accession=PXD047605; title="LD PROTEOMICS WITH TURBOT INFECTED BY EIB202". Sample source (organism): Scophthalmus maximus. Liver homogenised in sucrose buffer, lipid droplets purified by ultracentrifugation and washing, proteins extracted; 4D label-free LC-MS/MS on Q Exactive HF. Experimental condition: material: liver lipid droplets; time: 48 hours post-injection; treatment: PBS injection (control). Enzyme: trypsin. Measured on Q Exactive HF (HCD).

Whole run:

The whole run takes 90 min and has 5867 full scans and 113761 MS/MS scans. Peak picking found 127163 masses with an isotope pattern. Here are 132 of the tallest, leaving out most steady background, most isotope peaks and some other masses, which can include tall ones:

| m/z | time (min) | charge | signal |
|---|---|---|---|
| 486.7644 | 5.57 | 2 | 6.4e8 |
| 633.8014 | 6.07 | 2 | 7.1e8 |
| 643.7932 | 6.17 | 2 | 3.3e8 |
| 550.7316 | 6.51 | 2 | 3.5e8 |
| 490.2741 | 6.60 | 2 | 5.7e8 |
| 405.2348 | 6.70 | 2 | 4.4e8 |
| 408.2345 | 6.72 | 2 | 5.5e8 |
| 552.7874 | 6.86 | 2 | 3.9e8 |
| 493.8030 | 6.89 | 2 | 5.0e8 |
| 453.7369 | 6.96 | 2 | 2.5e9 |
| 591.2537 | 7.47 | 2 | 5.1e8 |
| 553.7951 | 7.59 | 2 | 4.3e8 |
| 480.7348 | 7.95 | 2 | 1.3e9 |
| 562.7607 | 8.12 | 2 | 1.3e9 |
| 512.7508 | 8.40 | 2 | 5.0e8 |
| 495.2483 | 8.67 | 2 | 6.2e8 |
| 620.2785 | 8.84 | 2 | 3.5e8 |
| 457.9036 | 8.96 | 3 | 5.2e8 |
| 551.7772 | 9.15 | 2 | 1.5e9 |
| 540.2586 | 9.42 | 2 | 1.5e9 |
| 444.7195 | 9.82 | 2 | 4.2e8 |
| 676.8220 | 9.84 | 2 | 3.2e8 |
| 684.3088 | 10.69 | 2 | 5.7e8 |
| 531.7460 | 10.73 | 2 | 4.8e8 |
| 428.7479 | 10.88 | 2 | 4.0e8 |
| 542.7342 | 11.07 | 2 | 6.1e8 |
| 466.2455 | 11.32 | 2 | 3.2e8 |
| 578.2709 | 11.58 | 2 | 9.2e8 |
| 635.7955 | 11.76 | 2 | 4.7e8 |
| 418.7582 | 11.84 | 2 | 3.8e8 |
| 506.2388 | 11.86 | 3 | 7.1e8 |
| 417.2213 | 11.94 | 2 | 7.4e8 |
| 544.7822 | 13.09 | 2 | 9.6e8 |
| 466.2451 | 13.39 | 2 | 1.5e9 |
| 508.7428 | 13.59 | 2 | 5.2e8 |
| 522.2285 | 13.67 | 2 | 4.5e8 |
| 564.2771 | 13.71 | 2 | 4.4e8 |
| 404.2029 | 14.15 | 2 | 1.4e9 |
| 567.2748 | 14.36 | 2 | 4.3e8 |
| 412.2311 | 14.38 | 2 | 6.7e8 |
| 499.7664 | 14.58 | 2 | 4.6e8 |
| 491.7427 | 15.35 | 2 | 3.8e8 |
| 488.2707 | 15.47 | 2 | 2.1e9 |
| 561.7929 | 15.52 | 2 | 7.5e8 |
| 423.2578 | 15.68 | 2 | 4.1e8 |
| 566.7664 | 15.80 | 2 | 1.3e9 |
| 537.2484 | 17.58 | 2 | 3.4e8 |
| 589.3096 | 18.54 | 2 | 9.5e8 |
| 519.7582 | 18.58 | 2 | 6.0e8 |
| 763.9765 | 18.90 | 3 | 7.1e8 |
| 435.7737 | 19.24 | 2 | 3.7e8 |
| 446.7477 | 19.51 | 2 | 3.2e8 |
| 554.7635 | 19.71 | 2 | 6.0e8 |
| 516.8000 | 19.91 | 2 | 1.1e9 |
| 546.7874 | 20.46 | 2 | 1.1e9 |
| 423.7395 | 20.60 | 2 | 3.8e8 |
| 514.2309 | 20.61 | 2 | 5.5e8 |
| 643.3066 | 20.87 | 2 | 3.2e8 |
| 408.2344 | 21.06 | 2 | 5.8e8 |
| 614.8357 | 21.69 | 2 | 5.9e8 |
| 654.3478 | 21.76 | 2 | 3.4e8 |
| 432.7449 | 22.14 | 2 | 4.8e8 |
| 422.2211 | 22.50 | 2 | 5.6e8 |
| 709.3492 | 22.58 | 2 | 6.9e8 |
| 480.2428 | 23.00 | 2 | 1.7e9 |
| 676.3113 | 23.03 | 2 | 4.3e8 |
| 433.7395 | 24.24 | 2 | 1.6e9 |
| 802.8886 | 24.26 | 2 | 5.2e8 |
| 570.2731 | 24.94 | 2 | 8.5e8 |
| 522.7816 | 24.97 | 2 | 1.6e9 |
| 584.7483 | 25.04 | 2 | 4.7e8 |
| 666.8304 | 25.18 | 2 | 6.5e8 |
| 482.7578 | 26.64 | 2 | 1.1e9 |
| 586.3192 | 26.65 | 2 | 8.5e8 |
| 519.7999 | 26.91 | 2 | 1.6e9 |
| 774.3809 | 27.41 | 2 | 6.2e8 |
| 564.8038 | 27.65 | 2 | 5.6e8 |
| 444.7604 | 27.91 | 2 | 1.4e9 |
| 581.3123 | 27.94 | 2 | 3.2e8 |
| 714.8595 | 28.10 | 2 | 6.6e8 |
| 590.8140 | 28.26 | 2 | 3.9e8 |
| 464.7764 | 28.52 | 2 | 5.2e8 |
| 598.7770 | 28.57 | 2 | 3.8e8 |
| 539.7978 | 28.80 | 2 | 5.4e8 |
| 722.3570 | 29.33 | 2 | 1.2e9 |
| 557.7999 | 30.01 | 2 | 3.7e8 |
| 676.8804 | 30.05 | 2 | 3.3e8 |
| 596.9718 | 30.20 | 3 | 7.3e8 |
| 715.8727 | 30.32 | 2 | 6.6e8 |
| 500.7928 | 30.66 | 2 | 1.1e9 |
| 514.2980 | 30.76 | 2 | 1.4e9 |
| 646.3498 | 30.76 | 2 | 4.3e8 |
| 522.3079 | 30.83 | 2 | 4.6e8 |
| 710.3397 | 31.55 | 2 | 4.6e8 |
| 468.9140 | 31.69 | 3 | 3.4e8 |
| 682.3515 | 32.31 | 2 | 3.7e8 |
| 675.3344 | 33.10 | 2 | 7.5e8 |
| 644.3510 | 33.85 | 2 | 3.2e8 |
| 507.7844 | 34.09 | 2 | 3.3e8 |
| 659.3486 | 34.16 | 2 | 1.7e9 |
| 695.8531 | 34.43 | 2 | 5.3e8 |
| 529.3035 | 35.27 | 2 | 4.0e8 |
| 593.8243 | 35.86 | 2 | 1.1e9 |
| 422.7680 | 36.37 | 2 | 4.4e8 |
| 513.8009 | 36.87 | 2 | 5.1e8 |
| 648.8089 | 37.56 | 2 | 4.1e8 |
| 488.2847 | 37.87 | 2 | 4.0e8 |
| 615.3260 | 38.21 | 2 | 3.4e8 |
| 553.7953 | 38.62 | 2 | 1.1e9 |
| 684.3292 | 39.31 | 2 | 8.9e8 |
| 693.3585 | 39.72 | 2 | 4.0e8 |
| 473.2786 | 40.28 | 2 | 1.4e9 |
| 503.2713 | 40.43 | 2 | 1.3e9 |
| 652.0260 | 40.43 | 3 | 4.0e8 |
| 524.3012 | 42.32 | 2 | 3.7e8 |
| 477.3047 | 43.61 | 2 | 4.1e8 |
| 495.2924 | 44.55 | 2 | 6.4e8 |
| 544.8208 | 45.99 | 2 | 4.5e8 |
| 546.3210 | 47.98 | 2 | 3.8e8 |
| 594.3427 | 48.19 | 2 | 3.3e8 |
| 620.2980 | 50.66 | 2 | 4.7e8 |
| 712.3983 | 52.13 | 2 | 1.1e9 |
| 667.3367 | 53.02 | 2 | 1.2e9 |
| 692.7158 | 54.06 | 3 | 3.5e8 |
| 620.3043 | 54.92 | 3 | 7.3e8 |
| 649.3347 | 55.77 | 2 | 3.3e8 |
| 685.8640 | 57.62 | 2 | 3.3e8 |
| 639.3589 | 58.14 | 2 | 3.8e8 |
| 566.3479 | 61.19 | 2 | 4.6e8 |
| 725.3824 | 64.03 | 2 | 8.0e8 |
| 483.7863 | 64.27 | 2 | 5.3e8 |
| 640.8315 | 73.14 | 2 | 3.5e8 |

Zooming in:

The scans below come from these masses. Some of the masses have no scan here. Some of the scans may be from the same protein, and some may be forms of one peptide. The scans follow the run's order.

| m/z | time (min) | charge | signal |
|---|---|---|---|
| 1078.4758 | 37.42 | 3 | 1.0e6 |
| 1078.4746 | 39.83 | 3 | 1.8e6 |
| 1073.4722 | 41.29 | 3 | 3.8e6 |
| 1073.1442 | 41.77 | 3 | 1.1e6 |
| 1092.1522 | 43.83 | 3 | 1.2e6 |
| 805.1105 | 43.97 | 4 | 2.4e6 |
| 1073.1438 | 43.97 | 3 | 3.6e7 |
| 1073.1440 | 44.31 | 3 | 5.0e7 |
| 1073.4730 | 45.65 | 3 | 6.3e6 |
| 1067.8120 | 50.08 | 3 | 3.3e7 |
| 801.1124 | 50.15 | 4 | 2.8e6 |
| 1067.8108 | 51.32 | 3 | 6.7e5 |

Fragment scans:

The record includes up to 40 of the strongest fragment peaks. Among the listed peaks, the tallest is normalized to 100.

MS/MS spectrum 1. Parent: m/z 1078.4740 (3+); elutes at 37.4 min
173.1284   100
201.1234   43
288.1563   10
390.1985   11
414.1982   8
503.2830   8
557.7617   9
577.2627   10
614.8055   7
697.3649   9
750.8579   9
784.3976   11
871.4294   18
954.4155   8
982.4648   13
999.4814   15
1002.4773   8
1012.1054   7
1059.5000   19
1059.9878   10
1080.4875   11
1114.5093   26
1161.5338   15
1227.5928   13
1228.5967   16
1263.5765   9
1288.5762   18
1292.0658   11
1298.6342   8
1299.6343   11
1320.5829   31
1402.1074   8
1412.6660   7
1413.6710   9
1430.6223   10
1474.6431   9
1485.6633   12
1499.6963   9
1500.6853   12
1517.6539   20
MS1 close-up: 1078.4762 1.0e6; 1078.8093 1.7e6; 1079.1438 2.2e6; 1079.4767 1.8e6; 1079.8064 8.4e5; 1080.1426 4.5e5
Candidates, best first:
1. TVSSGYGGGM[Oxidation]GM[Oxidation]GGGGFELSNALDQSSGHLNEK (prob. 90%)
Annotated peaks:
- 173.13: a2
- 201.12: b2
- 288.16: b3
- 390.20: y3
- 414.20: b5-H2O
- 503.28: y4
- 557.76: y10++
- 577.26: b6-H2O
- 697.36: y6
- 784.40: y7
- 871.43: y8
- 982.46: y9-NH3
- 999.48: y9
- 1114.51: y10
- 1227.59: y11
- 1228.60: y11 M+1
- 1298.63: y12
- 1299.63: y12 M+1
- 1412.67: y13
- 1413.67: y13 M+1
- 1499.70: y14

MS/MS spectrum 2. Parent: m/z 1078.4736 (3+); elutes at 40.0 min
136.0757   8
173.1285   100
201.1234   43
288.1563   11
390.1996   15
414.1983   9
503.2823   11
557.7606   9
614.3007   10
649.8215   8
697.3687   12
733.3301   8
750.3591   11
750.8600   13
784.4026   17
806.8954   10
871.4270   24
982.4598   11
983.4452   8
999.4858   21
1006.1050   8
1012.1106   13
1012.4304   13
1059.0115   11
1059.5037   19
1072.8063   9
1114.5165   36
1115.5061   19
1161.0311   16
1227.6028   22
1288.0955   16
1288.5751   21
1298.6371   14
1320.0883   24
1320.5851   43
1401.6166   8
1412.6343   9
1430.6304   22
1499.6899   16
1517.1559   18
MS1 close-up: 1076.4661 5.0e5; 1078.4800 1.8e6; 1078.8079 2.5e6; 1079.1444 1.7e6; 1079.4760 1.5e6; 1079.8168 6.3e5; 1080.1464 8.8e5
The same precursor as scan 1, but 3 min later. The peaks in common include scan 1's y7, y8, y9, y10, y10++, y11, y12 and y14.
Candidates, best first:
1. TVSSGYGGGM[Oxidation]GM[Oxidation]GGGGFELSNALDQSSGHLNEK (prob. 99%)
Annotated peaks:
- 136.08: Y immonium
- 173.13: a2
- 201.12: b2
- 288.16: b3
- 390.20: y3
- 414.20: b5-H2O
- 503.28: y4
- 557.76: y10++
- 614.30: y11++
- 649.82: y12++
- 697.37: y6
- 750.36: y14++
- 750.86: y14++ M+1
- 784.40: y7
- 806.90: y15++
- 871.43: y8
- 982.46: y9-NH3
- 999.49: y9
- 1059.01: y21++
- 1072.81: parent-NH3+++
- 1114.52: y10
- 1161.03: y23++
- 1227.60: y11
- 1298.64: y12
- 1320.09: y27++
- 1320.59: y27++ M+1
- 1401.62: y28++
- 1499.69: y14
- 1517.16: y31++

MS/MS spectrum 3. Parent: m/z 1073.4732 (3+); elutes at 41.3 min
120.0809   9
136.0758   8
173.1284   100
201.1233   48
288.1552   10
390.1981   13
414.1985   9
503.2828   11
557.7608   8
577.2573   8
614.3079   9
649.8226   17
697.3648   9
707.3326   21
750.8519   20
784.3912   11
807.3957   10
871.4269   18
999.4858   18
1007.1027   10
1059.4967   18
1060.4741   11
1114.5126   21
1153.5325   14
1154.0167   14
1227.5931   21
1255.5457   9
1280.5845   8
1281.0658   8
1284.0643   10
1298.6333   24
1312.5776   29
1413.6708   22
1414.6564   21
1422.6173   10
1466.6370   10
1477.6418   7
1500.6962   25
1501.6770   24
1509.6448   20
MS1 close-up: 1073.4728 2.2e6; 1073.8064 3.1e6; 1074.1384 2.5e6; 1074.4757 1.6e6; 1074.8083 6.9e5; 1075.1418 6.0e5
Against scan 2, the neutral mass is about 15.00 Da lighter. The peaks in common include scan 2's y8, y9, y10, y10++, y11, y11++, y12 and y12++. Shifted by that mass, divided by the ion's charge: that scan's y23++ to 1153.53, y27++ to 1312.58, y31++ to 1509.64.
Candidates, best first:
1. TVSSGYGGGM[Oxidation]GMGGGGFELSN[Deamidated]ALDQSSGHLNEK (prob. 80%)
2. TVSSGYGGGMGM[Oxidation]GGGGFELSN[Deamidated]ALDQSSGHLNEK (prob. 15%)
Annotated peaks (best match):
- 120.08: F immonium
- 136.08: Y immonium
- 173.13: a2
- 201.12: b2
- 288.16: b3
- 390.20: y3
- 414.20: b5-H2O
- 503.28: y4
- 557.76: y10++
- 577.26: b6-H2O
- 614.31: y11++
- 649.82: y12++
- 697.36: y6
- 707.33: y13++
- 750.85: y14++
- 784.39: y7
- 807.40: y15++
- 871.43: y8
- 999.49: y9
- 1059.50: y21++
- 1114.51: y10
- 1153.53: y23++
- 1227.59: y11
- 1255.55: y25++
- 1284.06: y26++
- 1298.63: y12
- 1312.58: y27++
- 1413.67: y13
- 1422.62: y29++
- 1477.64: y31-CH4SO++
- 1500.70: y14
- 1509.64: y31++

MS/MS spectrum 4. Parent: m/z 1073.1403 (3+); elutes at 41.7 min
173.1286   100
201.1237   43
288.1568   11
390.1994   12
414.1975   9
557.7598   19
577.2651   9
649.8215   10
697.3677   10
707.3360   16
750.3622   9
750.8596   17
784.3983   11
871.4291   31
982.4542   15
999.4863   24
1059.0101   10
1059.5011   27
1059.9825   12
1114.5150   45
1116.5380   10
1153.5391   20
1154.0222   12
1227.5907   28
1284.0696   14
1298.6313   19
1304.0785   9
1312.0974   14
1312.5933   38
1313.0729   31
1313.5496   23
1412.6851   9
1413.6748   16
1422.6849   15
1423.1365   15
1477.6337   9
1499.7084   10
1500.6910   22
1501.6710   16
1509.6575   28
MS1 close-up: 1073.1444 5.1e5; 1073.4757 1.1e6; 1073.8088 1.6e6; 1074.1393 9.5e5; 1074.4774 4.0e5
Relative to scan 2, the neutral mass is about 16.00 Da lighter. The peaks in common include scan 2's y10, y10++, y11, y12, y12++, y14, y14++ and y21++. Moved by the same mass, divided by the ion's charge: scan 2's y27++ to 1312.10.
Candidates, best first:
1. TVSSGYGGGM[Oxidation]GMGGGGFELSNALDQSSGHLNEK (prob. 50%)
2. TVSSGYGGGMGM[Oxidation]GGGGFELSNALDQSSGHLNEK (prob. 40%)
Annotated peaks (best match):
- 173.13: a2
- 201.12: b2
- 288.16: b3
- 390.20: y3
- 414.20: b5-H2O
- 557.76: y10++
- 577.27: b6-H2O
- 649.82: y12++
- 697.37: y6
- 750.36: y14++
- 784.40: y7
- 871.43: y8
- 982.45: y9-NH3
- 999.49: y9
- 1059.01: y21++
- 1114.52: y10
- 1227.59: y11
- 1298.63: y12
- 1312.10: y27++
- 1312.59: y27++ M+1
- 1412.69: y13
- 1499.71: y14

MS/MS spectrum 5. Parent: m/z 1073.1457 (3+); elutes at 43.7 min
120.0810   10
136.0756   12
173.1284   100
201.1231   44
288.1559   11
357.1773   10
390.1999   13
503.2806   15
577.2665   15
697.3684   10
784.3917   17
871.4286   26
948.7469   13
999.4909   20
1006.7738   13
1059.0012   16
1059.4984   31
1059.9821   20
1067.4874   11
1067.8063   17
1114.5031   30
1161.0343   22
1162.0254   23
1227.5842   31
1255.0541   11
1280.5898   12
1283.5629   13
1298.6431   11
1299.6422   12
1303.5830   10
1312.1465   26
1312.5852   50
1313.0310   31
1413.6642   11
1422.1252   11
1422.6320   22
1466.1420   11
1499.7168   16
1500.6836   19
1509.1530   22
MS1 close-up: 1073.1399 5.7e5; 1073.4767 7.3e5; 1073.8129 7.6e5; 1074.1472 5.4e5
Relative to scan 2, the neutral mass is about 15.98 Da lighter. The peaks in common include scan 2's y8, y9, y10, y11, y12, y14, y21++ and y23++. Shifted by that mass, divided by the ion's charge: that scan's y31++ to 1509.15.
Candidates, best first:
1. TVSSGYGGGMGM[Oxidation]GGGGFELSNALDQSSGHLNEK (prob. 85%)
2. TVSSGYGGGM[Oxidation]GMGGGGFELSNALDQSSGHLNEK (prob. 10%)
Annotated peaks (best match):
- 120.08: F immonium
- 136.08: Y immonium
- 173.13: a2
- 201.12: b2
- 288.16: b3
- 357.18: b4-H2O
- 390.20: y3
- 503.28: y4
- 577.27: b6-H2O
- 697.37: y6
- 784.39: y7
- 871.43: y8
- 999.49: y9
- 1059.00: y21++
- 1059.50: y21++ M+1
- 1067.49: parent-NH3+++
- 1114.50: y10
- 1161.03: y23++
- 1227.58: y11
- 1255.05: y25++
- 1283.56: y26++
- 1298.64: y12
- 1299.64: y12 M+1
- 1303.58: y27-NH3++
- 1422.13: y29++
- 1422.63: y29++ M+1
- 1499.72: y14
- 1509.15: y31++

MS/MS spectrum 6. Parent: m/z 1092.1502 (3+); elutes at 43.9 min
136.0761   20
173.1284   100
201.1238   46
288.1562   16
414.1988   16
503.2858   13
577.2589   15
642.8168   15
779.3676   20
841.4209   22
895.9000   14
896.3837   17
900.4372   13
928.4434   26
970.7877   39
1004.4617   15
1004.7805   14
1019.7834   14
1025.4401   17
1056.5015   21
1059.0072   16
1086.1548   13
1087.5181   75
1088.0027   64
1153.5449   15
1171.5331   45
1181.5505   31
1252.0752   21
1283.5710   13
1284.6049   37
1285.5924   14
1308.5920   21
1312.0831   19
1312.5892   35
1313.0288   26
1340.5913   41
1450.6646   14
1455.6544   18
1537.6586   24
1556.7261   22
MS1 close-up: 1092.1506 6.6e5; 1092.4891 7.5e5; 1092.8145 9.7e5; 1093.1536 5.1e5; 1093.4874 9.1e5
Candidates, best first:
1. TVSSGYGGGM[Oxidation]GMGGGGFELSNALDQSSGH[Carbamidomethyl]LNEK (prob. 35%)
Annotated peaks:
- 136.08: Y immonium
- 173.13: a2
- 201.12: b2
- 288.16: b3
- 414.20: b5-H2O
- 503.29: y4
- 577.26: b6-H2O
- 642.82: y11++
- 841.42: y7
- 928.44: y8
- 1056.50: y9
- 1059.01: y20++
- 1086.15: parent-H2O+++
- 1087.52: y21++
- 1153.54: y10-H2O
- 1171.53: y10
- 1181.55: y23++
- 1283.57: y25++
- 1284.60: y11
- 1308.59: y27-CH4SO++
- 1312.08: y26++
- 1312.59: y26++ M+1
- 1340.59: y27++
- 1537.66: y31++
- 1556.73: y14

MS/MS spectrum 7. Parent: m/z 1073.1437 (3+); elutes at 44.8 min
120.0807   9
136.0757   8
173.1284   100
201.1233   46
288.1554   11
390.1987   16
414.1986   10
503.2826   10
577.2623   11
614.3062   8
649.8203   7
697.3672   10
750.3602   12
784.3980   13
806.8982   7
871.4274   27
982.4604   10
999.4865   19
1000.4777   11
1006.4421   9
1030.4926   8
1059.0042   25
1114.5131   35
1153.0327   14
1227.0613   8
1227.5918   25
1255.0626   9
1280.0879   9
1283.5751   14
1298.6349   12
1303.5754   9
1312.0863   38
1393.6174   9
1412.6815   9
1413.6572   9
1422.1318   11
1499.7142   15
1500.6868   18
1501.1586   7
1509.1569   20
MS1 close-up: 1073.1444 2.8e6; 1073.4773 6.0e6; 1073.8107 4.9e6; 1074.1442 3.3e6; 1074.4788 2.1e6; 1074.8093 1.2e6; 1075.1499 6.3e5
The same precursor as scan 5. A modification may sit on another residue here, which would move the fragments between the two sites. Shared peaks include that scan's y11, y12, y14, y21++, y25++, y26++, y29++ and y31++.
Candidates, best first:
1. TVSSGYGGGM[Oxidation]GMGGGGFELSNALDQSSGHLNEK (prob. 95%)
Annotated peaks:
- 120.08: F immonium
- 136.08: Y immonium
- 173.13: a2
- 201.12: b2
- 288.16: b3
- 390.20: y3
- 414.20: b5-H2O
- 503.28: y4
- 577.26: b6-H2O
- 614.31: y11++
- 649.82: y12++
- 697.37: y6
- 750.36: y14++
- 784.40: y7
- 806.90: y15++
- 871.43: y8
- 982.46: y9-NH3
- 999.49: y9
- 1006.44: y31+++
- 1030.49: y20++
- 1059.00: y21++
- 1114.51: y10
- 1153.03: y23++
- 1227.59: y11
- 1255.06: y25++
- 1280.09: y27-CH4SO++
- 1283.58: y26++
- 1298.63: y12
- 1303.58: y27-NH3++
- 1312.09: y27++
- 1393.62: y28++
- 1412.68: y13
- 1422.13: y29++
- 1499.71: y14
- 1509.16: y31++

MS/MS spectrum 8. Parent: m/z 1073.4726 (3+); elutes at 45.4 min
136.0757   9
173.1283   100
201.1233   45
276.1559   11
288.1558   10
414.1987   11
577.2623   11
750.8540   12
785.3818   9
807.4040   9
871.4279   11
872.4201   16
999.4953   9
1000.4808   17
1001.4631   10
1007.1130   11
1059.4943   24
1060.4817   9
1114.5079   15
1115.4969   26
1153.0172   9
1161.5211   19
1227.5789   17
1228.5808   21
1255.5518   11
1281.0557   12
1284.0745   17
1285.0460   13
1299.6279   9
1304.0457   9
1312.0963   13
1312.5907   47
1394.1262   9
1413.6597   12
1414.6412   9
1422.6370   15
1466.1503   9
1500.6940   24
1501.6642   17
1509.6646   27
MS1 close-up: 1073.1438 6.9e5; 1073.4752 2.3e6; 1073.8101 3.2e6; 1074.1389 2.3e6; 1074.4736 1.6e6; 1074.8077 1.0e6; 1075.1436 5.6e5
Relative to scan 5, the neutral mass is about 0.98 Da heavier. Shared peaks include scan 5's b2 and b3. Moved by the same mass: scan 5's y7 to 785.38, y8 to 872.42, y9 to 1000.48, y10 to 1115.50, y11 to 1228.58.
Candidates, best first:
1. TVSSGYGGGMGM[Oxidation]GGGGFELSNALDQSSGHLN[Deamidated]EK (prob. 80%)
2. TVSSGYGGGM[Oxidation]GMGGGGFELSNALDQSSGHLN[Deamidated]EK (prob. 10%)
Annotated peaks (best match):
- 136.08: Y immonium
- 173.13: a2
- 201.12: b2
- 276.16: y2
- 288.16: b3
- 414.20: b5-H2O
- 577.26: b6-H2O
- 750.85: y14++
- 785.38: y7
- 807.40: y15++
- 872.42: y8
- 1000.48: y9
- 1059.49: y21++
- 1115.50: y10
- 1153.02: y23-NH3++
- 1161.52: y23++
- 1228.58: y11
- 1255.55: y25++
- 1284.07: y26++
- 1299.63: y12
- 1304.05: y27-NH3++
- 1312.59: y27++
- 1394.13: y28++
- 1413.66: y13
- 1414.64: b30++
- 1422.64: y29++
- 1466.15: y30++
- 1500.69: y14
- 1509.66: y31++

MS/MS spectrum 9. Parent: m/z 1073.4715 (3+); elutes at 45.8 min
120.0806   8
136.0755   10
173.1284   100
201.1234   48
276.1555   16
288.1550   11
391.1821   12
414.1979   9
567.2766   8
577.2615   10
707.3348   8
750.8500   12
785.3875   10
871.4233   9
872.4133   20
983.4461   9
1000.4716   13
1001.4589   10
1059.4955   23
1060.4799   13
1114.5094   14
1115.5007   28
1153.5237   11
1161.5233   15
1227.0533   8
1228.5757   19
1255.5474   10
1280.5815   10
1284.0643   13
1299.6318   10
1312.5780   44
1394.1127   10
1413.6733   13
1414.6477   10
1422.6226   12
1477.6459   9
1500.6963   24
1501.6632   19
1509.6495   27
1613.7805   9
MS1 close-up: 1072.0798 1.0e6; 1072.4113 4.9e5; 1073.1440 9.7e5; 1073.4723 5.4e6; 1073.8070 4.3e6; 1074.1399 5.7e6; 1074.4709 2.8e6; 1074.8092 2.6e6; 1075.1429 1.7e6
Against scan 5, this peptide measures about 0.98 Da heavier. The peaks in common include that scan's b2 and b3. Moved by the same mass: scan 5's y3 to 391.18, y7 to 785.39, y8 to 872.41, y9 to 1000.47, y10 to 1115.50.
Candidates, best first:
1. TVSSGYGGGMGM[Oxidation]GGGGFELSNALDQSSGHLN[Deamidated]EK (prob. 65%)
2. TVSSGYGGGM[Oxidation]GMGGGGFELSNALDQSSGHLN[Deamidated]EK (prob. 30%)
Annotated peaks (best match):
- 120.08: F immonium
- 136.08: Y immonium
- 173.13: a2
- 201.12: b2
- 276.16: y2
- 288.16: b3
- 391.18: y3
- 414.20: b5-H2O
- 577.26: b6-H2O
- 707.33: y13++
- 750.85: y14++
- 785.39: y7
- 872.41: y8
- 983.45: y9-NH3
- 1000.47: y9
- 1059.50: y21++
- 1115.50: y10
- 1161.52: y23++
- 1227.05: y24++
- 1228.58: y11
- 1255.55: y25++
- 1280.58: y27-CH4SO++
- 1284.06: y26++
- 1299.63: y12
- 1312.58: y27++
- 1394.11: y28++
- 1413.67: y13
- 1422.62: y29++
- 1477.65: y31-CH4SO++
- 1500.70: y14
- 1509.65: y31++
- 1613.78: y15

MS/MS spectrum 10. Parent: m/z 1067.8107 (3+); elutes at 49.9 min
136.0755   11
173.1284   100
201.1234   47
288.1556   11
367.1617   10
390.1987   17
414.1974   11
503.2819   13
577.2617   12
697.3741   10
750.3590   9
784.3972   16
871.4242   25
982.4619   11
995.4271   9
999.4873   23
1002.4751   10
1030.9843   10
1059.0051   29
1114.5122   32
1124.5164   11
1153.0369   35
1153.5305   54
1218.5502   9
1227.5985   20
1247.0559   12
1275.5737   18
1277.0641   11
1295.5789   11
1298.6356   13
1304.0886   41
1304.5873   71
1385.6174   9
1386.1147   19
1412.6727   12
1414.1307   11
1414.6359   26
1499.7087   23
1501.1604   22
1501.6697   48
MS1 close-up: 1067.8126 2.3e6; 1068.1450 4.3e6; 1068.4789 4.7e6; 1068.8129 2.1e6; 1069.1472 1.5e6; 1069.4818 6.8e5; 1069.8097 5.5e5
Against scan 7, the neutral mass is about 16.00 Da lighter. The peaks in common include that scan's y10, y11, y12, y13, y14, y14++, y21++ and y23++. Moved by the same mass, divided by the ion's charge: that scan's y25++ to 1247.06, y26++ to 1275.57, y27++ to 1304.09, y28++ to 1385.62, y29++ to 1414.13.
Candidates, best first:
1. TVSSGYGGGMGMGGGGFELSNALDQSSGHLNEK (prob. 99%)
Annotated peaks:
- 136.08: Y immonium
- 173.13: a2
- 201.12: b2
- 288.16: b3
- 390.20: y3
- 414.20: b5-H2O
- 503.28: y4
- 577.26: b6-H2O
- 750.36: y14++
- 784.40: y7
- 871.42: y8
- 982.46: y9-NH3
- 999.49: y9
- 1059.01: y21++
- 1114.51: y10
- 1124.52: y22++
- 1153.04: y23++
- 1153.53: y23++ M+1
- 1218.55: y24++
- 1227.60: y11
- 1247.06: y25++
- 1275.57: y26++
- 1295.58: y27-NH3++
- 1298.64: y12
- 1304.09: y27++
- 1304.59: y27++ M+1
- 1385.62: y28++
- 1386.11: y28++ M+1
- 1412.67: y13
- 1414.13: y29++
- 1414.64: y29++ M+1
- 1499.71: y14
- 1501.16: y31++
- 1501.67: y31++ M+1

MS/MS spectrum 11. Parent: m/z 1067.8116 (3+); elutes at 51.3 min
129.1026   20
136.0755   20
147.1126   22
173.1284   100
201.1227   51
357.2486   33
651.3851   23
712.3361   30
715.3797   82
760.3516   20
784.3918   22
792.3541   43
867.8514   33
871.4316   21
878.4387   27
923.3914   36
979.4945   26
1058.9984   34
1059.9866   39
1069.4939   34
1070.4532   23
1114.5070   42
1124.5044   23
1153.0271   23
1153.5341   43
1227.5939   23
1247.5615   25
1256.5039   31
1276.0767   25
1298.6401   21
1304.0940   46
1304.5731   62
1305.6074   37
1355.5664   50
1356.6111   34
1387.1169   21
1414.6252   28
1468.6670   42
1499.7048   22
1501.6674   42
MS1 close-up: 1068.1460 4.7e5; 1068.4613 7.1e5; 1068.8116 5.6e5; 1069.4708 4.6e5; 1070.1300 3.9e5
Same precursor as scan 10. Shared peaks include scan 10's y10, y11, y12, y14, y21++, y22++, y23++ and y27++.
Candidates, best first:
1. TVSSGYGGGMGMGGGGFELSNALDQSSGHLNEK (prob. 90%)
Annotated peaks:
- 129.10: y1-H2O
- 136.08: Y immonium
- 147.11: y1
- 173.13: a2
- 201.12: b2
- 784.39: y7
- 871.43: y8
- 1059.00: y21++
- 1114.51: y10
- 1124.50: y22++
- 1153.03: y23++
- 1153.53: y23++ M+1
- 1227.59: y11
- 1256.50: b15
- 1298.64: y12
- 1304.09: y27++
- 1499.70: y14

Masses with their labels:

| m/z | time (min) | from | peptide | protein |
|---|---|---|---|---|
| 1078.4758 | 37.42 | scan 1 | TVSSGYGGGM[Oxidation]GM[Oxidation]GGGGFELSNALDQSSGHLNEK | krt94 (or a close relative) |
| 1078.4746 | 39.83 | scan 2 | TVSSGYGGGM[Oxidation]GM[Oxidation]GGGGFELSNALDQSSGHLNEK | krt94 (or a close relative) |
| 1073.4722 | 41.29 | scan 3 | TVSSGYGGGM[Oxidation]GMGGGGFELSN[Deamidated]ALDQSSGHLNEK (site uncertain) | krt94 (or a close relative) |
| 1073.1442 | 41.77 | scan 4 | TVSSGYGGGM[Oxidation]GMGGGGFELSNALDQSSGHLNEK (site uncertain) | krt94 (or a close relative) |
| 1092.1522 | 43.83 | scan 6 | TVSSGYGGGM[Oxidation]GMGGGGFELSNALDQSSGH[Carbamidomethyl]LNEK (only a guess) | krt94 (or a close relative), if the peptide is right |
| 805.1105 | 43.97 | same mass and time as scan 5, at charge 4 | TVSSGYGGGMGM[Oxidation]GGGGFELSNALDQSSGHLNEK (site uncertain) | krt94 (or a close relative) |
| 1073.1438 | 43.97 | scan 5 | TVSSGYGGGMGM[Oxidation]GGGGFELSNALDQSSGHLNEK (site uncertain) | krt94 (or a close relative) |
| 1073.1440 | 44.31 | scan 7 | TVSSGYGGGM[Oxidation]GMGGGGFELSNALDQSSGHLNEK | krt94 (or a close relative) |
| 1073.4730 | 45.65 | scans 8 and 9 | TVSSGYGGGMGM[Oxidation]GGGGFELSNALDQSSGHLN[Deamidated]EK (site uncertain) | krt94 (or a close relative) |
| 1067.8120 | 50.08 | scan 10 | TVSSGYGGGMGMGGGGFELSNALDQSSGHLNEK | krt94 (or a close relative) |
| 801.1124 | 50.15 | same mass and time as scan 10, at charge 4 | TVSSGYGGGMGMGGGGFELSNALDQSSGHLNEK | krt94 (or a close relative) |
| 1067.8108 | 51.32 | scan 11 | TVSSGYGGGMGMGGGGFELSNALDQSSGHLNEK | krt94 (or a close relative) |